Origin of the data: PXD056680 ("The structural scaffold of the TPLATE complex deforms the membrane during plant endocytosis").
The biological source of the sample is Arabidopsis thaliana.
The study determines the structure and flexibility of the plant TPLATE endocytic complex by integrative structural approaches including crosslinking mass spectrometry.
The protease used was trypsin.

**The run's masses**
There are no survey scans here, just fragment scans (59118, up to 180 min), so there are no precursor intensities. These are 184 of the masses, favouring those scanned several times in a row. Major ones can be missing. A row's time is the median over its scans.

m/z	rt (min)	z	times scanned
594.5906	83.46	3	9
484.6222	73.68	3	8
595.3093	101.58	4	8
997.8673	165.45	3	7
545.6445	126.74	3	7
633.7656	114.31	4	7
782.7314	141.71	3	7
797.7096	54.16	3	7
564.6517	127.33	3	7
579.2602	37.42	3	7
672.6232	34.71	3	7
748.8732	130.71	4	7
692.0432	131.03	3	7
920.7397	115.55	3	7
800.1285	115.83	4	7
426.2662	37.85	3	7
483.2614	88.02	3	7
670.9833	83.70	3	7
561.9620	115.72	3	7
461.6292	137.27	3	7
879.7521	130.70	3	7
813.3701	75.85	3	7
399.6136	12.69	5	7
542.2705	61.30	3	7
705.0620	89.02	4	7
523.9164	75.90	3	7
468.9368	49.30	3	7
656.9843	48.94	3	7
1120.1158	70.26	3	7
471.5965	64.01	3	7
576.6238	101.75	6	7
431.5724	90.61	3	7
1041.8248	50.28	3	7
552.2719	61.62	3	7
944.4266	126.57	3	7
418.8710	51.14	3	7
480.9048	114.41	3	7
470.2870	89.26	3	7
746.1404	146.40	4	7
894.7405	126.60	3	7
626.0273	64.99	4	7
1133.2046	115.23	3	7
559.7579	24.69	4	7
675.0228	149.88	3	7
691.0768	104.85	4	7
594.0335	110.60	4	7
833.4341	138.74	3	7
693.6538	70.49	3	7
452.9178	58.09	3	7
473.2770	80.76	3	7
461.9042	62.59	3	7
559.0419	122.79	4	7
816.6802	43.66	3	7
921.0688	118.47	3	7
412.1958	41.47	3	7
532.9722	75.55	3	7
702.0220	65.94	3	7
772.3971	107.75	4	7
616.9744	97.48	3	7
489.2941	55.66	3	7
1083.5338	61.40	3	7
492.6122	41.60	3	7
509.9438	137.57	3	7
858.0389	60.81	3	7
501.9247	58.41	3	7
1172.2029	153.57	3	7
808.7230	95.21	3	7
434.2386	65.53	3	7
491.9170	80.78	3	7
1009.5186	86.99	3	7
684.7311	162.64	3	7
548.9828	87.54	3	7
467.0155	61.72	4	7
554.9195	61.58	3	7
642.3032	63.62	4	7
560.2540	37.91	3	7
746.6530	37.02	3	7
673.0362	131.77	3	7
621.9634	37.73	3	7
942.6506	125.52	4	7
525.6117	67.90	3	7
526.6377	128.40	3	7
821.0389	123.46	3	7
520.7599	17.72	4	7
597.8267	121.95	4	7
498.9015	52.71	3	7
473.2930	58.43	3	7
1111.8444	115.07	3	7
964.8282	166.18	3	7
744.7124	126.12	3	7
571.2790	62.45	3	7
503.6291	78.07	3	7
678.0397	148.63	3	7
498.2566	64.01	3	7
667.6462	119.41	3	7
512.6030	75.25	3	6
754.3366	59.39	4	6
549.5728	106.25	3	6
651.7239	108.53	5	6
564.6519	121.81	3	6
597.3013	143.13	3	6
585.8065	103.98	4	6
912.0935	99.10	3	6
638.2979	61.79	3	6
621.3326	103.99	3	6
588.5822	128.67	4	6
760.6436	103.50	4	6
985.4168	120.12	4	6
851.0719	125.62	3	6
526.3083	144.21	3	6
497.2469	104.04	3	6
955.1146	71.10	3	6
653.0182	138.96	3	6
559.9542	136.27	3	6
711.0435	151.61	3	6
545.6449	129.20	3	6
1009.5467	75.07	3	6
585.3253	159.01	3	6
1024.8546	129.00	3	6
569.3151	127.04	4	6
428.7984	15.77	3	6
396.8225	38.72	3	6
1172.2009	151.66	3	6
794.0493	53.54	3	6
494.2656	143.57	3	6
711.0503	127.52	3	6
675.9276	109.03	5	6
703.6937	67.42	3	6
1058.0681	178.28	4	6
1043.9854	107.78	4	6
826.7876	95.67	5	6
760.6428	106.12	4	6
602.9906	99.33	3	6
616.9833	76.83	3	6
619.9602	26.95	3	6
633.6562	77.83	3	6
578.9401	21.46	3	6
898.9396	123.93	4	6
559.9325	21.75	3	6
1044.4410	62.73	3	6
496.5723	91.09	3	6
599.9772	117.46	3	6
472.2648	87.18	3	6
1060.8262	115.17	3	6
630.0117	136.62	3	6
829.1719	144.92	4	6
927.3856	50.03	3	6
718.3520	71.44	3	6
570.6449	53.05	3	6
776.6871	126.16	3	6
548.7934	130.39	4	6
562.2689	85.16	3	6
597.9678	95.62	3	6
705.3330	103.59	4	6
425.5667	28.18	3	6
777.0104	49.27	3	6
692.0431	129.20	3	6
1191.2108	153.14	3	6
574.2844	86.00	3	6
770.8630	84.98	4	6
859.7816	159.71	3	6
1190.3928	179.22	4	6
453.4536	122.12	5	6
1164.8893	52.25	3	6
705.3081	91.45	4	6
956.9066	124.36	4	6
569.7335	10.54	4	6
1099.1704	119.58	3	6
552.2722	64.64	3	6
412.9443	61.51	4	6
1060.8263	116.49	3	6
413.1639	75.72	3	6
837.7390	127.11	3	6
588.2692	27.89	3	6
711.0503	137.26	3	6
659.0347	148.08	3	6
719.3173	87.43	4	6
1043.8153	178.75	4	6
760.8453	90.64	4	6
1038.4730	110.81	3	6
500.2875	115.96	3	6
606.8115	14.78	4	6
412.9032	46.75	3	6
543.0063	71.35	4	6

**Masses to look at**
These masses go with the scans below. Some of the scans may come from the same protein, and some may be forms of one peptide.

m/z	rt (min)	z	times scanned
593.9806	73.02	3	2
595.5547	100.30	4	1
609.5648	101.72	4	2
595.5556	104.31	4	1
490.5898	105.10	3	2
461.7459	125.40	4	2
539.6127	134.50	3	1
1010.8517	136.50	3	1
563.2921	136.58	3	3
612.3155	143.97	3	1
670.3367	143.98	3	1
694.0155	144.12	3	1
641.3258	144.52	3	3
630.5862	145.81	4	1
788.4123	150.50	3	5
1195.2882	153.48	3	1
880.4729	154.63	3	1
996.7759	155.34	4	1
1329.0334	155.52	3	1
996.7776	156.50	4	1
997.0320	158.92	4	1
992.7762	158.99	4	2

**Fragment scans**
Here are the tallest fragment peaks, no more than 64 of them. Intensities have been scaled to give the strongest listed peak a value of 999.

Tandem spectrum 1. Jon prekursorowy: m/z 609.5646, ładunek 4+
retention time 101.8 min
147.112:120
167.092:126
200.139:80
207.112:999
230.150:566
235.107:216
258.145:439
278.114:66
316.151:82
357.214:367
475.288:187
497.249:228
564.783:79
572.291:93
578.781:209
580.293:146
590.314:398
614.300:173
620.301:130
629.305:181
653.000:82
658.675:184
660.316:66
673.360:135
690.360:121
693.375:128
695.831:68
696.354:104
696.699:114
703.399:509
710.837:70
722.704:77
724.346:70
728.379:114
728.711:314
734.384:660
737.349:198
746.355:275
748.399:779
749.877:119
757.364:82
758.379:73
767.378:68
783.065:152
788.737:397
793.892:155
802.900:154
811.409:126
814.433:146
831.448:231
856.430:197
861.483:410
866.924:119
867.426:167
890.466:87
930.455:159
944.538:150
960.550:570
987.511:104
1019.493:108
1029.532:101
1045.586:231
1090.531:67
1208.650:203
Best hit: AYNIH[Carbamidomethyl]TYAVHYTLQLDNTIK
Assignment confidence: 85%
From: Transducin/WD40 repeat-like superfamily protein (AN1_LOCUS15418, A0A654FHP1)
Peak assignments:
147.11 → y1
207.11 → a2
235.11 → b2
278.11 → int(YN)
475.29 → y4
590.31 → y5
614.30 → b10++
658.68 → y16+++
673.36 → y11++
695.83 → b11++
703.40 → y6
734.38 → y18+++
737.35 → b12-H2O++
746.36 → b12++
757.36 → b6
788.74 → y19+++
793.89 → b13-H2O++
802.90 → b13++
814.43 → y7-NH3
866.92 → b14++
867.43 → b14++ isotope
890.47 → y15++
944.54 → y8
987.51 → y16++
1045.59 → y9
1090.53 → b9
1208.65 → y10

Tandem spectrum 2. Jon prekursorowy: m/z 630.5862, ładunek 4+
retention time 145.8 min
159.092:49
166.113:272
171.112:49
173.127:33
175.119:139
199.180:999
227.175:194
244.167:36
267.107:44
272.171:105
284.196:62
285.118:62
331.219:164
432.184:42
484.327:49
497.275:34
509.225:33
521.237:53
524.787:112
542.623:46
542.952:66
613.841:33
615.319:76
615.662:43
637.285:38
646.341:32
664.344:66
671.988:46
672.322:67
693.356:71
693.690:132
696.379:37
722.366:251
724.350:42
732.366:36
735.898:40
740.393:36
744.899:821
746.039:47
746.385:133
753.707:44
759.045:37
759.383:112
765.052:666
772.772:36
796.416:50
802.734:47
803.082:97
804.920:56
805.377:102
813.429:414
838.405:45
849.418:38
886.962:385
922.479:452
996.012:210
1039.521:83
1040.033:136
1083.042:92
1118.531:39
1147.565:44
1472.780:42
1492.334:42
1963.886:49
Best hit: LIGASSFAFHPTLEWIFVGDRR
Assignment confidence: 99%
From: Transducin/WD40 repeat-like superfamily protein (AN1_LOCUS15418, A0A654FHP1)
Peak assignments:
159.09 → W immonium
166.11 → y2++
171.11 → int(IG)
175.12 → y1
199.18 → a2
227.18 → b2
284.20 → b3
331.22 → y2
524.79 → y8++
542.62 → y13+++
542.95 → y13+++ isotope
615.32 → b12++
664.34 → y16+++
693.36 → y17+++
693.69 → y17+++ isotope
696.38 → y11++
722.37 → y18+++
732.37 → y6-NH3
735.90 → y12-H2O++
740.39 → int(PTLEWI)
744.90 → y12++
746.04 → y19+++
765.05 → y20+++
804.92 → y13-NH3++
813.43 → y13++
886.96 → y14++
922.48 → y15++
996.01 → y16++
1039.52 → y17++
1083.04 → y18++

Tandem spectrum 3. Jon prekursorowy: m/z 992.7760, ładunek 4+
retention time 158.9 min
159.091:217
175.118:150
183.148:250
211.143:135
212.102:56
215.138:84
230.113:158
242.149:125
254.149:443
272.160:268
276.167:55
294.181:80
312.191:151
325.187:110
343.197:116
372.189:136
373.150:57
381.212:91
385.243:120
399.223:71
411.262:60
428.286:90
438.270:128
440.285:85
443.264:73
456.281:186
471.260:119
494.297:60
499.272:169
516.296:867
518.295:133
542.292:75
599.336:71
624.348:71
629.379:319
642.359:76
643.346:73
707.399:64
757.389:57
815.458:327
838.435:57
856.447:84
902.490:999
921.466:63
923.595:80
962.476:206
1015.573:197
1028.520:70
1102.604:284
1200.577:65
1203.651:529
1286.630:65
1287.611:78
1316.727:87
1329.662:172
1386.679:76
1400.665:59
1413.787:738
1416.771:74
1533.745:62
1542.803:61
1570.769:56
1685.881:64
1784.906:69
Best hit: GTLLAWDVSTERPNMIGITQVGSQPITSISWLPMLR
Assignment confidence: 99%
From: Transducin/WD40 repeat-like superfamily protein (AN1_LOCUS15418, A0A654FHP1)
Peak assignments:
159.09 → W immonium
175.12 → y1
183.15 → int(PI-CO)
211.14 → int(PI)
212.10 → int(PN)
215.14 → int(TL)
230.11 → int(TQ)
254.15 → b3-H2O
272.16 → b3
294.18 → int(PIT-H2O)
312.19 → int(PIT)
325.19 → int(ITQ-H2O)
343.20 → int(ITQ)
372.19 → int(QVGS)
373.15 → int(AWD)
385.24 → b4
399.22 → int(PITS)
428.29 → a5
438.27 → b5-H2O
456.28 → b5
499.27 → y4-NH3
516.30 → y4
599.34 → int(PITSIS)
624.35 → b6-H2O
629.38 → y5
642.36 → b6
707.40 → y12++
757.39 → b7
815.46 → y6
856.45 → b8
902.49 → y7
921.47 → b17++
1015.57 → y8
1028.52 → b19++
1102.60 → y9
1203.65 → y10
1316.73 → y11
1413.79 → y12
1784.91 → b16

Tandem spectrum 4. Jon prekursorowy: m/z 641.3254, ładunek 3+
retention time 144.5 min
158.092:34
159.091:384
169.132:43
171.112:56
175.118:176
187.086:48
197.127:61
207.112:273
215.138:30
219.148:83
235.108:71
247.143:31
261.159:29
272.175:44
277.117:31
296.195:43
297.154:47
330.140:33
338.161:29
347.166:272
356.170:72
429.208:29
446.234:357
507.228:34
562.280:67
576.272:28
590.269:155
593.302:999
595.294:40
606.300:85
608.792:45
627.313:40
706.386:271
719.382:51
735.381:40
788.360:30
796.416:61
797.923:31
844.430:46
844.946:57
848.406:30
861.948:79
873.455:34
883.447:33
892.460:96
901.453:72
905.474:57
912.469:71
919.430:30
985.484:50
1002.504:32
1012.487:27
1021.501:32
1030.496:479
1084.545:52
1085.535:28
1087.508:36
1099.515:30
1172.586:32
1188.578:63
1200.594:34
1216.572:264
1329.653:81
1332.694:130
Best hit: SFAFHPTLEWIFVGDR
Assignment confidence: 99%
From: Transducin/WD40 repeat-like superfamily protein (AN1_LOCUS15418, A0A654FHP1)
Peak assignments:
158.09 → y1-NH3
159.09 → W immonium
175.12 → y1
197.13 → int(TL-H2O)
207.11 → a2
215.14 → int(TL)
219.15 → int(FV-CO)
235.11 → b2
247.14 → int(FV)
261.16 → int(IF)
297.15 → y5++
330.14 → y3-NH3
347.17 → y3
356.17 → int(AFH)
429.21 → y4-NH3
446.23 → y4
576.27 → y5-NH3
590.27 → b5
593.30 → y5
608.79 → b10++
627.31 → int(PTLEW)
706.39 → y6
735.38 → y12++
844.43 → y14++
873.46 → a8
883.45 → b8-H2O
892.46 → y7
901.45 → b8
1002.50 → a9
1012.49 → b9-H2O
1021.50 → y8
1030.50 → b9
1188.58 → a10
1216.57 → b10
1329.65 → b11
1332.69 → y11

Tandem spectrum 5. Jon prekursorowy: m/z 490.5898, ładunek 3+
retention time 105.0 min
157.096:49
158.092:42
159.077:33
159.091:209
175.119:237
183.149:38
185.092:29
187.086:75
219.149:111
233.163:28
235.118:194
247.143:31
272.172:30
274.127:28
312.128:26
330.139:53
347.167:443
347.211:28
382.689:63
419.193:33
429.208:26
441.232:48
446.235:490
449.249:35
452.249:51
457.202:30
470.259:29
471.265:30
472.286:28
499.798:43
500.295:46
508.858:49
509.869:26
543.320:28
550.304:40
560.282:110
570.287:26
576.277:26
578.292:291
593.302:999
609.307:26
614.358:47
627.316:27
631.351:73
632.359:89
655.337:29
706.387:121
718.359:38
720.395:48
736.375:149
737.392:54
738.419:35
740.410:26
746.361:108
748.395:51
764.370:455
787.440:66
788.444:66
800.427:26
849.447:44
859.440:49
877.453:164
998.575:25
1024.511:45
Against scan 4, the neutral mass is about 452.21 Da lighter. The peaks in common include that scan's y1, y3, y4, y5 and y6. Moved by the same mass, divided by the ion's charge: that scan's b8 to 449.25 (b4 here), b9 to 578.29 (b5 here), b10 to 764.37 (b6 here), b10++ to 382.69 (b6++ here), b11 to 877.45 (b7 here).
Best hit: HPTLEWIFVGDR
Assignment confidence: 99%
From: Transducin/WD40 repeat-like superfamily protein (AN1_LOCUS15418, A0A654FHP1)
Peak assignments:
157.10 → int(VG)
158.09 → y1-NH3
159.09 → W immonium
175.12 → y1
219.15 → int(FV-CO)
235.12 → b2
247.14 → int(FV)
330.14 → y3-NH3
347.17 → y3
382.69 → b6++
419.19 → int(FVGD)
429.21 → y4-NH3
441.23 → int(PTLE)
446.24 → y4
449.25 → b4
560.28 → b5-H2O
576.28 → y5-NH3
578.29 → b5
593.30 → y5
627.32 → int(PTLEW)
706.39 → y6
736.38 → a6
746.36 → b6-H2O
764.37 → b6
859.44 → b7-H2O
877.45 → b7

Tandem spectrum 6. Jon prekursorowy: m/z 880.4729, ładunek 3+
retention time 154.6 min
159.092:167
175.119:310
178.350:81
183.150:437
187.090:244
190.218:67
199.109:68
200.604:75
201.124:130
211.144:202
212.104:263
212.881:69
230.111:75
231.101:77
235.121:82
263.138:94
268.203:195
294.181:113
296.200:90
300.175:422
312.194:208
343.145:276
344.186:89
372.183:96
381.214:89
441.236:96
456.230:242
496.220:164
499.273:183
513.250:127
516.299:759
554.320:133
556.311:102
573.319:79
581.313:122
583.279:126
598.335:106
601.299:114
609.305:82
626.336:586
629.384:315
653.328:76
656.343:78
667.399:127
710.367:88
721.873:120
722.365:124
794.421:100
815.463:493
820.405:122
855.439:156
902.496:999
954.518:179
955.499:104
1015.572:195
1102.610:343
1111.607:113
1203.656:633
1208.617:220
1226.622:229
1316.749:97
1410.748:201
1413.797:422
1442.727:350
Compared with scan 3, this peptide measures about 1328.68 Da lighter. The peaks in common include that scan's y5, y6, y7, y8, y9, y10, y11 and y12. Shifted by that mass: scan 3's b16 to 456.23 (b4 here).
Best hit: PNMIGITQVGSQPITSISWLPMLR
Assignment confidence: 99%
From: Transducin/WD40 repeat-like superfamily protein (AN1_LOCUS15418, A0A654FHP1)
Peak assignments:
159.09 → W immonium
175.12 → y1
183.15 → int(PI-CO)
201.12 → int(SI)
211.14 → int(PI)
212.10 → b2
294.18 → int(PIT-H2O)
312.19 → int(PIT)
343.15 → b3
456.23 → b4
496.22 → b5-NH3
499.27 → y4-NH3
513.25 → b5
516.30 → y4
609.31 → b6-NH3
626.34 → b6
629.38 → y5
710.37 → b7-NH3
815.46 → y6
855.44 → b8
902.50 → y7
954.52 → b9
1015.57 → y8
1102.61 → y9
1203.66 → y10
1208.62 → b12-H2O
1226.62 → b12
1316.75 → y11
1413.80 → y12

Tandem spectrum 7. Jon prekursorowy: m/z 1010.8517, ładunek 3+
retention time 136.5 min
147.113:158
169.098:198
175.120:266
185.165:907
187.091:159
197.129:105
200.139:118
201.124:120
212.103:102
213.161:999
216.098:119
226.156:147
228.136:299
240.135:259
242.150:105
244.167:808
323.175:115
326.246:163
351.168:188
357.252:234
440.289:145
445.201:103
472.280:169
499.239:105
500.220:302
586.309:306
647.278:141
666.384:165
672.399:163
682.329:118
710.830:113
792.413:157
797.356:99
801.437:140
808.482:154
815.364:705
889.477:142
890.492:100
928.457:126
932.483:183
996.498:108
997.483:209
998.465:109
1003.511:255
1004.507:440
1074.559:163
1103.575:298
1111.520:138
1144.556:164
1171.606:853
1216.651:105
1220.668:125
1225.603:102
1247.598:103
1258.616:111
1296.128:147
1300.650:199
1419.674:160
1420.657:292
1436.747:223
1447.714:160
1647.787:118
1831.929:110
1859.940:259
Best hit: VIINPN[Deamidated]RPSTQTNFFEPAAMESIDIPK
Assignment confidence: 50%
Next best: VIINPNRPSTQTN[Deamidated]FFEPAAMESIDIPK [45%]
The peaks do not settle the modification site.
From: Transducin/WD40 repeat-like superfamily protein (AN1_LOCUS15418, A0A654FHP1)
Peak assignments for the first candidate:
147.11 → y1
169.10 → int(PA)
185.17 → a2
200.14 → int(IN-CO)
201.12 → int(SI)
212.10 → int(NP)
213.16 → b2
216.10 → int(TN)
226.16 → y2-H2O
228.14 → int(IN)
240.14 → int(PAA)
244.17 → y2
326.25 → b3
357.25 → y3
440.29 → b4
472.28 → y4
500.22 → int(PAAME)
586.31 → y11++
672.40 → y6
792.41 → b14++
801.44 → y7
808.48 → b7
932.48 → y8
1003.51 → y9
1074.56 → y10
1171.61 → y11
1247.60 → y22++
1296.13 → y23++
1300.65 → y12
1436.75 → b13
1447.71 → y13
1859.94 → b16

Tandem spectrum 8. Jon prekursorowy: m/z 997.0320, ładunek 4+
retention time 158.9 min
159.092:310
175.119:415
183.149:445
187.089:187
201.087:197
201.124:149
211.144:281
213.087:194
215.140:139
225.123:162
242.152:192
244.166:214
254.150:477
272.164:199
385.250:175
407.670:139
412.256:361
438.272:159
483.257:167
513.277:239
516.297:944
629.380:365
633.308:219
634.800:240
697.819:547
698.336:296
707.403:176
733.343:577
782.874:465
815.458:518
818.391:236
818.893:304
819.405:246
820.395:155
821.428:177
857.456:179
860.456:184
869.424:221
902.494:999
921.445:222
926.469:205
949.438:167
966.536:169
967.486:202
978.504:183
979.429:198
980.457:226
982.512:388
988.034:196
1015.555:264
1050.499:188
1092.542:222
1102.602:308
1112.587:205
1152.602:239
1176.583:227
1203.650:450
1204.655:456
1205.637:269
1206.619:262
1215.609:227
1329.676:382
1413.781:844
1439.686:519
Best hit: GTLLAWDVSTERPNM[Oxidation]IGITQVGSQPITSISWLPMLR at M+1
Assignment confidence: 80%
From: Transducin/WD40 repeat-like superfamily protein (AN1_LOCUS15418, A0A654FHP1), if the peptide is right
Peak assignments:
159.09 → W immonium
175.12 → y1
244.17 → a3
254.15 → b3-H2O
272.16 → b3
385.25 → b4
438.27 → b5-H2O
516.30 → y4
629.38 → y5
707.40 → y12++
815.46 → y6
902.49 → y7
982.51 → y35++++
1102.60 → y9
1203.65 → y10
1204.66 → y10 isotope
1329.68 → b12
1413.78 → y12

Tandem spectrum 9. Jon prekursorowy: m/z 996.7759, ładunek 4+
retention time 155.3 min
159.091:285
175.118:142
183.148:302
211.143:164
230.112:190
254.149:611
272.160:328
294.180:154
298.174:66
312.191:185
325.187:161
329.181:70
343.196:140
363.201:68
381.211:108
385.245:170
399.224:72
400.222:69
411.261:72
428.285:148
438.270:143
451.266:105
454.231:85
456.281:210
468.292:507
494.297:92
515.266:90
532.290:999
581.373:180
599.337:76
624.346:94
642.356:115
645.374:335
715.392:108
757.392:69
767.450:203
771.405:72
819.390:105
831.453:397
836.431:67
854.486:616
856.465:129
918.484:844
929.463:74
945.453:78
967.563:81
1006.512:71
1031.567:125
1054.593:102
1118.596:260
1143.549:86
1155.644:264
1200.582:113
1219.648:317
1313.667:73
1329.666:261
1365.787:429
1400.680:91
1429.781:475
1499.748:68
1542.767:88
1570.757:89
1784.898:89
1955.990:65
Against scan 3, the neutral mass is about 16.00 Da heavier. The peaks in common include that scan's b3, b4, b5, b6, b7, b16 and y1. Moved by the same mass: that scan's y4 to 532.29, y5 to 645.37, y6 to 831.45, y7 to 918.48, y8 to 1031.57.
Best hit: GTLLAWDVSTERPNMIGITQVGSQPITSISWLPM[Oxidation]LR
Assignment confidence: 90%
From: Transducin/WD40 repeat-like superfamily protein (AN1_LOCUS15418, A0A654FHP1)
Peak assignments:
159.09 → W immonium
175.12 → y1
183.15 → int(PI-CO)
211.14 → int(PI)
230.11 → int(TQ)
254.15 → b3-H2O
272.16 → b3
294.18 → int(PIT-H2O)
312.19 → int(PIT)
325.19 → int(ITQ-H2O)
329.18 → int(TQV)
343.20 → int(ITQ)
385.25 → b4
399.22 → int(PITS)
428.29 → a5
438.27 → b5-H2O
456.28 → b5
468.29 → y4-CH4SO
515.27 → y4-NH3
532.29 → y4
581.37 → y5-CH4SO
599.34 → int(PITSIS)
624.35 → b6-H2O
642.36 → b6
645.37 → y5
715.39 → y12++
757.39 → b7
767.45 → y6-CH4SO
831.45 → y6
854.49 → y7-CH4SO
918.48 → y7
967.56 → y8-CH4SO
1031.57 → y8
1118.60 → y9
1155.64 → y10-CH4SO
1219.65 → y10
1329.67 → b12
1365.79 → y12-CH4SO
1429.78 → y12
1784.90 → b16

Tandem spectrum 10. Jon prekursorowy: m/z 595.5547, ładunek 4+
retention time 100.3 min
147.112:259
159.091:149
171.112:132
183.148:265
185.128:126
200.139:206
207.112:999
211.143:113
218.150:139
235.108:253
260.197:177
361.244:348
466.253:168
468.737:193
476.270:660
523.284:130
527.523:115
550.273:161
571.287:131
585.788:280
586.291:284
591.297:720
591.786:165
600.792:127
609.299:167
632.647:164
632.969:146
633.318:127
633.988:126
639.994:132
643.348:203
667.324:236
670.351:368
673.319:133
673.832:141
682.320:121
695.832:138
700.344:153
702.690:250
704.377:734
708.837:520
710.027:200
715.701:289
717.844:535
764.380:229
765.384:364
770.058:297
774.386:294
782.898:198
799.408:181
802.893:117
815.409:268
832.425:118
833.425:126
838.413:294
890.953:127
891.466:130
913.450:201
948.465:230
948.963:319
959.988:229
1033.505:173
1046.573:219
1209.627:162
Against scan 1, the neutral mass is about 56.04 Da lighter. Shared peaks include that scan's b2 and y1. Moved by the same mass, divided by the ion's charge: that scan's y16+++ to 639.99, y18+++ to 715.70, y19+++ to 770.06.
Best hit: AYNIHTYAVHYTLQLDN[Deamidated]TIK
Assignment confidence: 99%
From: Transducin/WD40 repeat-like superfamily protein (AN1_LOCUS15418, A0A654FHP1)
Peak assignments:
147.11 → y1
171.11 → int(AV)
207.11 → a2
235.11 → b2
260.20 → y2
361.24 → y3
476.27 → y4
585.79 → b10++
586.29 → b10++ isotope
591.30 → y5
639.99 → y16+++
667.32 → b11++
682.32 → b6-H2O
700.34 → b6
704.38 → y6
708.84 → b12-H2O++
715.70 → y18+++
717.84 → b12++
765.38 → b13-H2O++
770.06 → y19+++
774.39 → b13++
815.41 → y7-NH3
838.41 → b14++
890.95 → y15++
1033.51 → b9
1046.57 → y9
1209.63 → y10

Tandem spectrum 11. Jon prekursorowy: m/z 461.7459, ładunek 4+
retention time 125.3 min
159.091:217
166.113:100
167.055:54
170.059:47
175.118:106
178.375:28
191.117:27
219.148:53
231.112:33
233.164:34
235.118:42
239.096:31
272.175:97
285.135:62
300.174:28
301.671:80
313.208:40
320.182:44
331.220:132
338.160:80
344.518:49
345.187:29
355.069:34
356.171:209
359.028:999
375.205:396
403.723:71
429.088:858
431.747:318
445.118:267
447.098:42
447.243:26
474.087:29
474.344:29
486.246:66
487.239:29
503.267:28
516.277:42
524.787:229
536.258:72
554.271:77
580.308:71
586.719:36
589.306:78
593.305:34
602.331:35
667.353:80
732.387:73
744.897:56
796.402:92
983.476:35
Compared with scan 2, the neutral mass is about 675.36 Da lighter. Recurring here: that scan's y1, y2, y2++, y8++ and y12++.
Best hit: AFHPTLEWIFVGDRR
Assignment confidence: 99%
From: Transducin/WD40 repeat-like superfamily protein (AN1_LOCUS15418, A0A654FHP1)
Peak assignments:
159.09 → W immonium
166.11 → y2++
175.12 → y1
191.12 → a2
235.12 → int(HP)
285.14 → int(FH)
301.67 → y5++
313.21 → y2-H2O
331.22 → y2
338.16 → b3-H2O
356.17 → b3
375.21 → y6++
431.75 → y7++
503.27 → y4
516.28 → y8-NH3++
524.79 → y8++
536.26 → b5-H2O
554.27 → b5
580.31 → y9-H2O++
589.31 → y9++
602.33 → y5
667.35 → b6
744.90 → y12++
796.40 → b7

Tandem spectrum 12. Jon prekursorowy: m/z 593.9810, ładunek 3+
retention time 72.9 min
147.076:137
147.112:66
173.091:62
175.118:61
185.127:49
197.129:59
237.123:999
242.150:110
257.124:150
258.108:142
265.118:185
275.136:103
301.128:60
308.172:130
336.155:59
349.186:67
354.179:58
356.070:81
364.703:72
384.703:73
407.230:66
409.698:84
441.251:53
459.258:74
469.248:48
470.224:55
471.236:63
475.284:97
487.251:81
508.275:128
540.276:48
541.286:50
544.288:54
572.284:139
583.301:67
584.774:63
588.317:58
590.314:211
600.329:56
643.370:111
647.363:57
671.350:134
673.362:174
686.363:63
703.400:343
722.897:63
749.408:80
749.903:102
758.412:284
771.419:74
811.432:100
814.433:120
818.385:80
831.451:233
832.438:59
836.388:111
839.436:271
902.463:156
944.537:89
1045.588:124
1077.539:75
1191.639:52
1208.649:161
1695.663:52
Relative to scan 1, this peptide measures about 655.31 Da lighter. The peaks in common include scan 1's y1, y4, y5, y6, y8, y9, y10 and y11++.
Best hit: TYAVHYTLQLDNTIK
Assignment confidence: 99%
From: Transducin/WD40 repeat-like superfamily protein (AN1_LOCUS15418, A0A654FHP1)
Peak assignments:
147.11 → y1
237.12 → a2
242.15 → int(LQ)
265.12 → b2
301.13 → int(HY)
308.17 → int(AVH)
336.16 → b3
407.23 → y7-H2O++
409.70 → b7-H2O++
471.24 → int(YAVH)
475.28 → y4
544.29 → a5
572.28 → b5
588.32 → p-NH3+++
590.31 → y5
673.36 → y11++
686.36 → y6-NH3
703.40 → y6
722.90 → y12++
749.41 → y13-H2O++
749.90 → y13-NH3++
758.41 → y13++
814.43 → y7-NH3
818.39 → b7-H2O
831.45 → y7
836.39 → b7
944.54 → y8
1045.59 → y9
1077.54 → b9
1191.64 → y10-NH3
1208.65 → y10

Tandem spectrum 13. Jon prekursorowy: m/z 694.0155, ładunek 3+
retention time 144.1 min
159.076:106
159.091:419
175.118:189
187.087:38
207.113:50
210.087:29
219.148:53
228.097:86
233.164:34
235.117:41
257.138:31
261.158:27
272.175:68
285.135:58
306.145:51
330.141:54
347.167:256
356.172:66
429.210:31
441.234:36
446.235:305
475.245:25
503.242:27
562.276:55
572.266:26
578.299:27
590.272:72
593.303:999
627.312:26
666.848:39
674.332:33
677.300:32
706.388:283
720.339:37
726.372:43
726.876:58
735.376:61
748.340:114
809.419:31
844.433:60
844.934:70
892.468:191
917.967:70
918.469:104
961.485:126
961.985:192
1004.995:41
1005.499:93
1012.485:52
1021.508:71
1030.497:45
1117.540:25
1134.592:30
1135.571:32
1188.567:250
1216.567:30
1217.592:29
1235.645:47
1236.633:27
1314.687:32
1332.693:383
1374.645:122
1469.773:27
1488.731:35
Compared with scan 4, the neutral mass is about 158.07 Da heavier. Recurring here: scan 4's y4, y5, y6, y7, y8, y11, y12++ and y14++. Moved by the same mass: scan 4's b5 to 748.34 (b7 here), b9 to 1188.57 (b11 here), b10 to 1374.65 (b12 here).
Best hit: ASSFAFHPTLEWIFVGDR
Assignment confidence: 99%
From: Transducin/WD40 repeat-like superfamily protein (AN1_LOCUS15418, A0A654FHP1)
Peak assignments:
159.08 → b2
159.09 → W immonium
175.12 → y1
228.10 → b3-H2O
233.16 → int(IF-CO)
235.12 → int(HP)
257.14 → int(FH-CO)
261.16 → int(IF)
285.14 → int(FH)
306.15 → int(SFA)
330.14 → y3-NH3
347.17 → y3
356.17 → int(AFH)
429.21 → y4-NH3
441.23 → int(PTLE)
446.24 → y4
503.24 → int(FAFH)
593.30 → y5
627.31 → int(PTLEW)
666.85 → y11++
706.39 → y6
726.37 → y12-H2O++
726.88 → y12-H2O++ isotope
735.38 → y12++
748.34 → b7
844.43 → y14++
844.93 → y14++ isotope
892.47 → y7
917.97 → y15++
918.47 → y15++ isotope
961.49 → y16++
961.99 → y16++ isotope
1005.00 → y17++
1005.50 → y17++ isotope
1021.51 → y8
1134.59 → y9
1188.57 → b11
1235.65 → y10
1314.69 → y11-H2O
1332.69 → y11
1374.65 → b12

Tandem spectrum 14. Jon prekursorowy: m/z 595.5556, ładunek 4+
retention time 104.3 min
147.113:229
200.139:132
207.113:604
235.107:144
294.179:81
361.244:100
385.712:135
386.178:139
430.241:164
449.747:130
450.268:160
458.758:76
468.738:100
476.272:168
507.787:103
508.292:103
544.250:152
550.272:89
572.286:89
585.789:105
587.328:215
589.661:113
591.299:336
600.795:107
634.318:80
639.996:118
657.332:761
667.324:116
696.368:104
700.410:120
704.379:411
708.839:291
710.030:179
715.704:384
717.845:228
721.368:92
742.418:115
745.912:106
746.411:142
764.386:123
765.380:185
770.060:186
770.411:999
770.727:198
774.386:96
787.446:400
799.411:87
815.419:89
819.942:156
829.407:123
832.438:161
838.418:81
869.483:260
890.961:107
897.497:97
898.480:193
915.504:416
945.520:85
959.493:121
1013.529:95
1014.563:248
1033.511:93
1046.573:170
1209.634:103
The same precursor as scan 10, but 4 min later. Recurring here: scan 10's y5, y6, y9, y10, y15++, y16+++, y18+++ and y19+++.
Best hit: AYNIHTYAVHYTLQLDN[Deamidated]TIK
Assignment confidence: 99%
From: Transducin/WD40 repeat-like superfamily protein (AN1_LOCUS15418, A0A654FHP1)
Peak assignments:
147.11 → y1
207.11 → a2
235.11 → b2
361.24 → y3
476.27 → y4
585.79 → b10++
591.30 → y5
640.00 → y16+++
667.32 → b11++
704.38 → y6
708.84 → b12-H2O++
715.70 → y18+++
717.85 → b12++
765.38 → b13-H2O++
770.06 → y19+++
774.39 → b13++
815.42 → y7-NH3
829.41 → b14-H2O++
832.44 → y7
838.42 → b14++
890.96 → y15++
945.52 → y8
959.49 → y16++
1033.51 → b9
1046.57 → y9
1209.63 → y10

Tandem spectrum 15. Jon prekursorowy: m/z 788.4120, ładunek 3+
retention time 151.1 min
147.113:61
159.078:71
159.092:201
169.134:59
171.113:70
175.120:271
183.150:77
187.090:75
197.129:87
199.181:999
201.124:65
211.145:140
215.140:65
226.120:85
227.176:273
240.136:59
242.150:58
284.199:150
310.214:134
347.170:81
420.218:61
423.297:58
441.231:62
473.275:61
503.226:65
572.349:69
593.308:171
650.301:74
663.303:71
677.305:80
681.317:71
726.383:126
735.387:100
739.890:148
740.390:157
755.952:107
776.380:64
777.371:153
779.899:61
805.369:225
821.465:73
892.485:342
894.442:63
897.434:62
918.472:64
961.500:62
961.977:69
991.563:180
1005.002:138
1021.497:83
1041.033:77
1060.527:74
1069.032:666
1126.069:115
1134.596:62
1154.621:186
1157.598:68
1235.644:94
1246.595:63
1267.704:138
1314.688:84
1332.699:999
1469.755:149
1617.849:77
Compared with scan 2, the neutral mass is about 156.10 Da lighter. Recurring here: scan 2's b2, b3 and y1. Moved by the same mass, divided by the ion's charge: scan 2's y13++ to 735.39 (y12++ here), y18++ to 1005.00 (y17++ here).
Best hit: LIGASSFAFHPTLEWIFVGDR
Assignment confidence: 99%
From: Transducin/WD40 repeat-like superfamily protein (AN1_LOCUS15418, A0A654FHP1)
Peak assignments:
159.08 → int(AS)
159.09 → W immonium
171.11 → int(IG)
175.12 → y1
197.13 → int(TL-H2O)
199.18 → a2
215.14 → int(TL)
227.18 → b2
242.15 → int(IGA)
284.20 → b3
347.17 → y3
593.31 → y5
726.38 → y12-H2O++
735.39 → y12++
892.49 → y7
961.50 → y16++
1005.00 → y17++
1021.50 → y8
1060.53 → y19-NH3++
1069.03 → y19++
1134.60 → y9
1235.64 → y10
1314.69 → y11-H2O
1332.70 → y11
1469.76 → y12

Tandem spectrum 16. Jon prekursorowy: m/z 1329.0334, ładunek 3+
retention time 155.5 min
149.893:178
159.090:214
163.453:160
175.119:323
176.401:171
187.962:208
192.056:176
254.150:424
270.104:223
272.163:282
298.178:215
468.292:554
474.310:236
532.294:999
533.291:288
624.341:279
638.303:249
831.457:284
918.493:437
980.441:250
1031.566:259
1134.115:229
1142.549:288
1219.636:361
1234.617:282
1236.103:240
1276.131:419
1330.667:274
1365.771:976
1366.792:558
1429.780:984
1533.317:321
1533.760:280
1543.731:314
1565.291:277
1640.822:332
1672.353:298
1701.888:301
Best hit: GTLLAWDVSTERPNMIGITQVGSQPITSISWLPM[Oxidation]LR at M+1
Assignment confidence: 40%
Next best: GTLLAWDVSTERPN[Deamidated]MIGITQVGSQPITSISWLPM[Oxidation]LR [40%]; GTLLAWDVSTERPNMIGITQ[Deamidated]VGSQPITSISWLPM[Oxidation]LR [10%]
Deamidation and a 13C precursor both add about 1 Da.
From: Transducin/WD40 repeat-like superfamily protein (AN1_LOCUS15418, A0A654FHP1)
Peak assignments for the first candidate:
159.09 → W immonium
175.12 → y1
254.15 → b3-H2O
272.16 → b3
468.29 → y4-CH4SO
532.29 → y4
624.34 → b6-H2O
831.46 → y6
918.49 → y7
1031.57 → y8
1219.64 → y10
1429.78 → y12
1701.89 → y15

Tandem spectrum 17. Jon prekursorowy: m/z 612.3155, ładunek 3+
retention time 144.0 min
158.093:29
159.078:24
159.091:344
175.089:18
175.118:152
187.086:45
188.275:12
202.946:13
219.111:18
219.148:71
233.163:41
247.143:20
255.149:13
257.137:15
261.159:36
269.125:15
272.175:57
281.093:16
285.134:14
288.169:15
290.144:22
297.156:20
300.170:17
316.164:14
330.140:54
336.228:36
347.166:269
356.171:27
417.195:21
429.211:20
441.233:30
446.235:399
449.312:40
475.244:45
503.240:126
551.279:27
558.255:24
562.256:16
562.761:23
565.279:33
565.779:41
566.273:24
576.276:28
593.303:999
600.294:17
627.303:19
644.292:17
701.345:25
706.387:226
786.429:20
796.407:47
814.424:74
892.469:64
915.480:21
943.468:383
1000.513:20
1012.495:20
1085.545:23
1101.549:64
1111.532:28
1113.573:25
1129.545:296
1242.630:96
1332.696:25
Compared with scan 4, this peptide measures about 87.03 Da lighter. Recurring here: scan 4's y1, y3, y4, y5, y5++, y6, y7 and y11. Shifted by that mass, divided by the ion's charge: that scan's b5 to 503.24 (b4 here), b8 to 814.42 (b7 here), b9 to 943.47 (b8 here), b10 to 1129.55 (b9 here), b10++ to 565.28 (b9++ here).
Best hit: FAFHPTLEWIFVGDR
Assignment confidence: 99%
From: Transducin/WD40 repeat-like superfamily protein (AN1_LOCUS15418, A0A654FHP1)
Peak assignments:
158.09 → y1-NH3
159.09 → W immonium
175.12 → y1
219.11 → b2
219.15 → int(FV-CO)
233.16 → int(IF-CO)
247.14 → int(FV)
257.14 → int(FH-CO)
261.16 → int(IF)
272.18 → int(WI-CO)
285.13 → int(FH)
290.14 → y2
297.16 → y5++
300.17 → int(WI)
330.14 → y3-NH3
347.17 → y3
356.17 → int(AFH)
429.21 → y4-NH3
441.23 → int(PTLE)
446.24 → y4
475.24 → a4
503.24 → b4
565.28 → b9++
565.78 → b9++ isotope
576.28 → y5-NH3
593.30 → y5
600.29 → b5
701.35 → b6
706.39 → y6
786.43 → a7
796.41 → b7-H2O
814.42 → b7
892.47 → y7
943.47 → b8
1101.55 → a9
1111.53 → b9-H2O
1129.55 → b9
1242.63 → b10
1332.70 → y11

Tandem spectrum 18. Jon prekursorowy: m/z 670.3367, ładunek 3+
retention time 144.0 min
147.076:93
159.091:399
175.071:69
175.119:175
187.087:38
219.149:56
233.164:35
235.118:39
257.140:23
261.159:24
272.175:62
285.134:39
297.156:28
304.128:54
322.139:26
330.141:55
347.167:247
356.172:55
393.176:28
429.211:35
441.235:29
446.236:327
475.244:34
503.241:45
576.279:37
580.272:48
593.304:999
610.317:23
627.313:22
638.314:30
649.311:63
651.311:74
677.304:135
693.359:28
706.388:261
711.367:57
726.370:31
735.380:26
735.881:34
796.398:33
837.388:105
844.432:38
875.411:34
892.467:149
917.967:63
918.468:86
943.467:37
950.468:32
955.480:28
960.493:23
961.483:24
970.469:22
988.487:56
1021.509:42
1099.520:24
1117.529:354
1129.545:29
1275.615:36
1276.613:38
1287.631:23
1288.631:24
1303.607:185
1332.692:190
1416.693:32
Relative to scan 13, the neutral mass is about 71.04 Da lighter. Shared peaks include scan 13's y6, y7, y8, y11, y12++, y14++, y15++ and y16++. Shifted by that mass: that scan's b7 to 677.30 (b6 here), b11 to 1117.53 (b10 here), b12 to 1303.61 (b11 here).
Best hit: SSFAFHPTLEWIFVGDR
Assignment confidence: 99%
From: Transducin/WD40 repeat-like superfamily protein (AN1_LOCUS15418, A0A654FHP1)
Peak assignments:
147.08 → a2
159.09 → W immonium
175.07 → b2
175.12 → y1
233.16 → int(IF-CO)
235.12 → int(HP)
257.14 → int(FH-CO)
261.16 → int(IF)
285.13 → int(FH)
297.16 → y5++
304.13 → b3-H2O
322.14 → b3
330.14 → y3-NH3
347.17 → y3
356.17 → int(AFH)
393.18 → b4
429.21 → y4-NH3
441.24 → int(PTLE)
446.24 → y4
503.24 → int(FAFH)
576.28 → y5-NH3
593.30 → y5
627.31 → int(PTLEW)
649.31 → a6
677.30 → b6
706.39 → y6
726.37 → y12-H2O++
735.38 → y12++
735.88 → y12++ isotope
844.43 → y14++
875.41 → b8
892.47 → y7
917.97 → y15++
918.47 → y15++ isotope
960.49 → a9
961.48 → y16++
970.47 → b9-H2O
988.49 → b9
1021.51 → y8
1099.52 → b10-H2O
1117.53 → b10
1275.62 → a11
1276.61 → a11 isotope
1303.61 → b11
1332.69 → y11
1416.69 → b12

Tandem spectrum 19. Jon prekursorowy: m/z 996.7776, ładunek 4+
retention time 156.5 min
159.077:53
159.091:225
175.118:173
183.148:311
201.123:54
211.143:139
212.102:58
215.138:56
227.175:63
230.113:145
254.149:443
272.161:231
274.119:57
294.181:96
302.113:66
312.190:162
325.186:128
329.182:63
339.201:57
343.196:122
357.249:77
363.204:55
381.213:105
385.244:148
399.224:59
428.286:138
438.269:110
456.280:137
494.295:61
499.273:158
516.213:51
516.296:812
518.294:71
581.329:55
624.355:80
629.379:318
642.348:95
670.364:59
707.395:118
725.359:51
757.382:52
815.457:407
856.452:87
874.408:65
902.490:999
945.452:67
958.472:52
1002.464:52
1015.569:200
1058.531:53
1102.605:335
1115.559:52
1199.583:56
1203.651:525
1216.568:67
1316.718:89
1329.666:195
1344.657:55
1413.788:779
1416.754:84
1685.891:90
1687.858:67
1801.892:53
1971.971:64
The same precursor as scan 9. A modification may sit on another residue here, which would move the fragments between the two sites. The peaks in common include that scan's b3, b4, b5, b7, b12 and y1.
Best hit: GTLLAWDVSTERPNM[Oxidation]IGITQVGSQPITSISWLPMLR
Assignment confidence: 98%
From: Transducin/WD40 repeat-like superfamily protein (AN1_LOCUS15418, A0A654FHP1)
Peak assignments:
159.08 → b2
159.09 → W immonium
175.12 → y1
183.15 → int(PI-CO)
201.12 → int(SI)
211.14 → int(PI)
212.10 → int(PN)
215.14 → int(TL)
227.18 → int(LL)
230.11 → int(TQ)
254.15 → b3-H2O
272.16 → b3
274.12 → int(SW)
294.18 → int(PIT-H2O)
302.11 → int(WD)
312.19 → int(PIT)
325.19 → int(ITQ-H2O)
329.18 → int(TQV)
339.20 → int(QPI)
343.20 → int(ITQ)
357.25 → a4
385.24 → b4
399.22 → int(PITS)
428.29 → a5
438.27 → b5-H2O
456.28 → b5
499.27 → y4-NH3
516.30 → y4
624.36 → b6-H2O
629.38 → y5
707.40 → y12++
757.38 → b7
815.46 → y6
856.45 → b8
902.49 → y7
1015.57 → y8
1102.61 → y9
1203.65 → y10
1316.72 → y11
1329.67 → b12
1413.79 → y12
1685.89 → y15

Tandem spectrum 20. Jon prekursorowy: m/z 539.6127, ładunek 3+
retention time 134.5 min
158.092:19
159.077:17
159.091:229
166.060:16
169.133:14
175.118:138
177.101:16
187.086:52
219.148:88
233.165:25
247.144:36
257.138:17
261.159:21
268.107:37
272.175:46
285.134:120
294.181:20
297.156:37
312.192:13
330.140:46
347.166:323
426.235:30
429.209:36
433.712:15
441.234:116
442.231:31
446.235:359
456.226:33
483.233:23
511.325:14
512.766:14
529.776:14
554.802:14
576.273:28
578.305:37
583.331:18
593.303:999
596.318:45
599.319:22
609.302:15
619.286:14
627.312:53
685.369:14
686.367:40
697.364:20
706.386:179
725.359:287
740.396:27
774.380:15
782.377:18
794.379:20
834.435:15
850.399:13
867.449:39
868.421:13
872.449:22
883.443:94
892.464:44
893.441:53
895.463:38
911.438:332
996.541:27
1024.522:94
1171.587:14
Compared with scan 5, this peptide measures about 147.07 Da heavier. The peaks in common include that scan's y1, y3, y4, y5 and y6. Moved by the same mass, divided by the ion's charge: scan 5's b4 to 596.32 (b5 here), b5 to 725.36 (b6 here), b6 to 911.44 (b7 here), b6++ to 456.23 (b7++ here), b7 to 1024.52 (b8 here).
Best hit: FHPTLEWIFVGDR
Assignment confidence: 99%
From: Transducin/WD40 repeat-like superfamily protein (AN1_LOCUS15418, A0A654FHP1)
Peak assignments:
158.09 → y1-NH3
159.09 → W immonium
175.12 → y1
219.15 → int(FV-CO)
233.17 → int(IF-CO)
247.14 → int(FV)
257.14 → a2
261.16 → int(IF)
285.13 → b2
294.18 → int(PTL-H2O)
297.16 → y5++
312.19 → int(PTL)
330.14 → y3-NH3
347.17 → y3
429.21 → y4-NH3
441.23 → int(PTLE)
446.24 → y4
456.23 → b7++
483.23 → b4
512.77 → b8++
576.27 → y5-NH3
578.31 → b5-H2O
593.30 → y5
596.32 → b5
627.31 → int(PTLEW)
697.36 → a6
706.39 → y6
725.36 → b6
740.40 → int(PTLEWI)
883.44 → a7
892.46 → y7
911.44 → b7
1024.52 → b8
1171.59 → b9

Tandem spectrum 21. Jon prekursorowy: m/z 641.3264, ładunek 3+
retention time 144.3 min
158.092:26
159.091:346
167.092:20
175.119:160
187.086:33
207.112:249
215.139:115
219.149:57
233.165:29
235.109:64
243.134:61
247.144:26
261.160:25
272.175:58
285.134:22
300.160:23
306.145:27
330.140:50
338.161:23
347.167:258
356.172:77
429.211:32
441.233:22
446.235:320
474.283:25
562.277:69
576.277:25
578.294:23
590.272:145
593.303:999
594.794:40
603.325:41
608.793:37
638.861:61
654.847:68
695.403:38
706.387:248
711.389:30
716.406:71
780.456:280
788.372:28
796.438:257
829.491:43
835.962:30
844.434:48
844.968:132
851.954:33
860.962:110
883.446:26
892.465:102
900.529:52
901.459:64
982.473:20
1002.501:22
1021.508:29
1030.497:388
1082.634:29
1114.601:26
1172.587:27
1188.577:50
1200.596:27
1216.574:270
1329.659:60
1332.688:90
The same precursor as scan 4 and at about the same time. Recurring here: scan 4's y3, y4, y5, y6, y7, y8, y11 and y14++.
Best hit: SFAFHPTLEWIFVGDR
Assignment confidence: 99%
From: Transducin/WD40 repeat-like superfamily protein (AN1_LOCUS15418, A0A654FHP1)
Peak assignments:
158.09 → y1-NH3
159.09 → W immonium
175.12 → y1
207.11 → a2
215.14 → int(TL)
219.15 → int(FV-CO)
233.17 → int(IF-CO)
235.11 → b2
243.13 → int(LE)
247.14 → int(FV)
261.16 → int(IF)
285.13 → int(FH)
306.15 → b3
330.14 → y3-NH3
347.17 → y3
356.17 → int(AFH)
429.21 → y4-NH3
441.23 → int(PTLE)
446.24 → y4
562.28 → a5
576.28 → y5-NH3
590.27 → b5
593.30 → y5
608.79 → b10++
706.39 → y6
788.37 → b7
844.43 → y14++
883.45 → b8-H2O
892.47 → y7
901.46 → b8
1002.50 → a9
1021.51 → y8
1030.50 → b9
1188.58 → a10
1216.57 → b10
1329.66 → b11
1332.69 → y11

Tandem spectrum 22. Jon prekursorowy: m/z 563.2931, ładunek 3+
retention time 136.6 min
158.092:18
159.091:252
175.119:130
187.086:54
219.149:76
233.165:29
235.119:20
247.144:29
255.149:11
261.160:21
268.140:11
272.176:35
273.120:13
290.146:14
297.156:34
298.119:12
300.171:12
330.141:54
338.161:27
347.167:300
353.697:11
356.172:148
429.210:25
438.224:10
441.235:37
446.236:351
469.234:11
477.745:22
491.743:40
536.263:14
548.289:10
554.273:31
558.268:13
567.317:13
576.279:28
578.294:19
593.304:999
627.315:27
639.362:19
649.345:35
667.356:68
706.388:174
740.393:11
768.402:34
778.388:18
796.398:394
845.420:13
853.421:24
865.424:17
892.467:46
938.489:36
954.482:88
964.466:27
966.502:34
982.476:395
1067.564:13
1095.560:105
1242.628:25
Against scan 20, the neutral mass is about 71.04 Da heavier. The peaks in common include that scan's y1, y3, y4, y5, y5++, y6 and y7. Shifted by that mass: scan 20's b2 to 356.17 (b3 here), b4 to 554.27 (b5 here), b5 to 667.36 (b6 here), b6 to 796.40 (b7 here), b7 to 982.48 (b8 here).
Best hit: AFHPTLEWIFVGDR
Assignment confidence: 99%
From: Transducin/WD40 repeat-like superfamily protein (AN1_LOCUS15418, A0A654FHP1)
Peak assignments:
158.09 → y1-NH3
159.09 → W immonium
175.12 → y1
219.15 → int(FV-CO)
233.17 → int(IF-CO)
235.12 → int(HP)
247.14 → int(FV)
261.16 → int(IF)
272.18 → int(WI-CO)
273.12 → y2-NH3
290.15 → y2
297.16 → y5++
300.17 → int(WI)
330.14 → y3-NH3
338.16 → b3-H2O
347.17 → y3
353.70 → y6++
356.17 → b3
429.21 → y4-NH3
438.22 → y7-NH3++
441.24 → int(PTLE)
446.24 → y4
491.74 → b8++
536.26 → b5-H2O
548.29 → b9++
554.27 → b5
576.28 → y5-NH3
593.30 → y5
627.32 → int(PTLEW)
639.36 → a6
649.35 → b6-H2O
667.36 → b6
706.39 → y6
740.39 → int(PTLEWI)
768.40 → a7
778.39 → b7-H2O
796.40 → b7
892.47 → y7
954.48 → a8
964.47 → b8-H2O
982.48 → b8
1067.56 → a9
1095.56 → b9
1242.63 → b10

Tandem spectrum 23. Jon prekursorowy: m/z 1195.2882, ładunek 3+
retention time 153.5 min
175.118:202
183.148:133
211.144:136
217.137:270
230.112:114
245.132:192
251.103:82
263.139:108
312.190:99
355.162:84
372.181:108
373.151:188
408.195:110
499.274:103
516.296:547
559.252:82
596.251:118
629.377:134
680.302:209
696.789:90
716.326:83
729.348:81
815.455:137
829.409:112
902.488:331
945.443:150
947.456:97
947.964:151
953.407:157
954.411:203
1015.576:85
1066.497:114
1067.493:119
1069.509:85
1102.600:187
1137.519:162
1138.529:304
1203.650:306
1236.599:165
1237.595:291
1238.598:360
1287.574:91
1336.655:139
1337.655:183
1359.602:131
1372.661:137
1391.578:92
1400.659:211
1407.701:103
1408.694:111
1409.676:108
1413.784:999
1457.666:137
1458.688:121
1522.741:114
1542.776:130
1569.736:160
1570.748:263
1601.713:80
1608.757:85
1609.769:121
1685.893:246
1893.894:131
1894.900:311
Against scan 3, this peptide measures about 384.23 Da lighter. Shared peaks include that scan's y4, y5, y6, y7, y8, y9, y10 and y12. Shifted by that mass, divided by the ion's charge: scan 3's b7 to 373.15 (b3 here), b16 to 1400.66 (b12 here), b17++ to 729.35 (b13++ here).
Best hit: AWDVSTERPNMIGITQVGSQPITSISWLPMLR
Assignment confidence: 99%
From: Transducin/WD40 repeat-like superfamily protein (AN1_LOCUS15418, A0A654FHP1)
Peak assignments:
175.12 → y1
183.15 → int(PI-CO)
211.14 → int(PI)
217.14 → int(MI-CO)
230.11 → int(TQ)
245.13 → int(MI)
312.19 → int(PIT)
373.15 → b3
499.27 → y4-NH3
516.30 → y4
559.25 → b5
629.38 → y5
729.35 → b13++
815.46 → y6
902.49 → y7
945.44 → b8
1015.58 → y8
1102.60 → y9
1138.53 → b10-H2O
1203.65 → y10
1287.57 → b11
1372.66 → a12
1400.66 → b12
1413.78 → y12
1457.67 → b13
1542.78 → a14
1570.75 → b14
1685.89 → y15

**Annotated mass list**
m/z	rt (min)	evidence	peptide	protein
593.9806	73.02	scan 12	TYAVHYTLQLDNTIK	Transducin/WD40 repeat-like superfamily protein (A0A654FHP1)
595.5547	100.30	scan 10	AYNIHTYAVHYTLQLDN[Deamidated]TIK	Transducin/WD40 repeat-like superfamily protein (A0A654FHP1)
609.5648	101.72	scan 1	AYNIH[Carbamidomethyl]TYAVHYTLQLDNTIK	Transducin/WD40 repeat-like superfamily protein (A0A654FHP1)
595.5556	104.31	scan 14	AYNIHTYAVHYTLQLDN[Deamidated]TIK	Transducin/WD40 repeat-like superfamily protein (A0A654FHP1)
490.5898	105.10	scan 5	HPTLEWIFVGDR	Transducin/WD40 repeat-like superfamily protein (A0A654FHP1)
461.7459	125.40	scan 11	AFHPTLEWIFVGDRR	Transducin/WD40 repeat-like superfamily protein (A0A654FHP1)
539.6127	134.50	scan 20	FHPTLEWIFVGDR	Transducin/WD40 repeat-like superfamily protein (A0A654FHP1)
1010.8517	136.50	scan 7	VIINPN[Deamidated]RPSTQTNFFEPAAMESIDIPK (site uncertain)	Transducin/WD40 repeat-like superfamily protein (A0A654FHP1)
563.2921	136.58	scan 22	AFHPTLEWIFVGDR	Transducin/WD40 repeat-like superfamily protein (A0A654FHP1)
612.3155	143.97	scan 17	FAFHPTLEWIFVGDR	Transducin/WD40 repeat-like superfamily protein (A0A654FHP1)
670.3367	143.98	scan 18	SSFAFHPTLEWIFVGDR	Transducin/WD40 repeat-like superfamily protein (A0A654FHP1)
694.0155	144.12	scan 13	ASSFAFHPTLEWIFVGDR	Transducin/WD40 repeat-like superfamily protein (A0A654FHP1)
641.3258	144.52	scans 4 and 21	SFAFHPTLEWIFVGDR	Transducin/WD40 repeat-like superfamily protein (A0A654FHP1)
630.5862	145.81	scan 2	LIGASSFAFHPTLEWIFVGDRR	Transducin/WD40 repeat-like superfamily protein (A0A654FHP1)
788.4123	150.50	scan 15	LIGASSFAFHPTLEWIFVGDR	Transducin/WD40 repeat-like superfamily protein (A0A654FHP1)
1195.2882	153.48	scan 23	AWDVSTERPNMIGITQVGSQPITSISWLPMLR	Transducin/WD40 repeat-like superfamily protein (A0A654FHP1)
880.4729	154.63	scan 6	PNMIGITQVGSQPITSISWLPMLR	Transducin/WD40 repeat-like superfamily protein (A0A654FHP1)
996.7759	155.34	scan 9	GTLLAWDVSTERPNMIGITQVGSQPITSISWLPM[Oxidation]LR	Transducin/WD40 repeat-like superfamily protein (A0A654FHP1)
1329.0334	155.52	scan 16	GTLLAWDVSTERPNMIGITQVGSQPITSISWLPM[Oxidation]LR at M+1 (uncertain)	Transducin/WD40 repeat-like superfamily protein (A0A654FHP1)
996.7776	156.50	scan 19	GTLLAWDVSTERPNM[Oxidation]IGITQVGSQPITSISWLPMLR	Transducin/WD40 repeat-like superfamily protein (A0A654FHP1)
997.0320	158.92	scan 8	GTLLAWDVSTERPNM[Oxidation]IGITQVGSQPITSISWLPMLR at M+1 (uncertain)	Transducin/WD40 repeat-like superfamily protein (A0A654FHP1), if the peptide is right
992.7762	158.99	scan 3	GTLLAWDVSTERPNMIGITQVGSQPITSISWLPMLR	Transducin/WD40 repeat-like superfamily protein (A0A654FHP1)

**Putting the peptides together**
- Scans 1, 2, 3, 4, 5, 6, 7, 9, 10, 11, 12, 13, 14, 15, 16, 17, 18, 19, 20, 21, 22 and 23: 16 peptides of Transducin/WD40 repeat-like superfamily protein (AN1_LOCUS15418, A0A654FHP1). These scans cover residues 182-259 and 277-303 of its 1584 residues. Scan 8 may belong here too.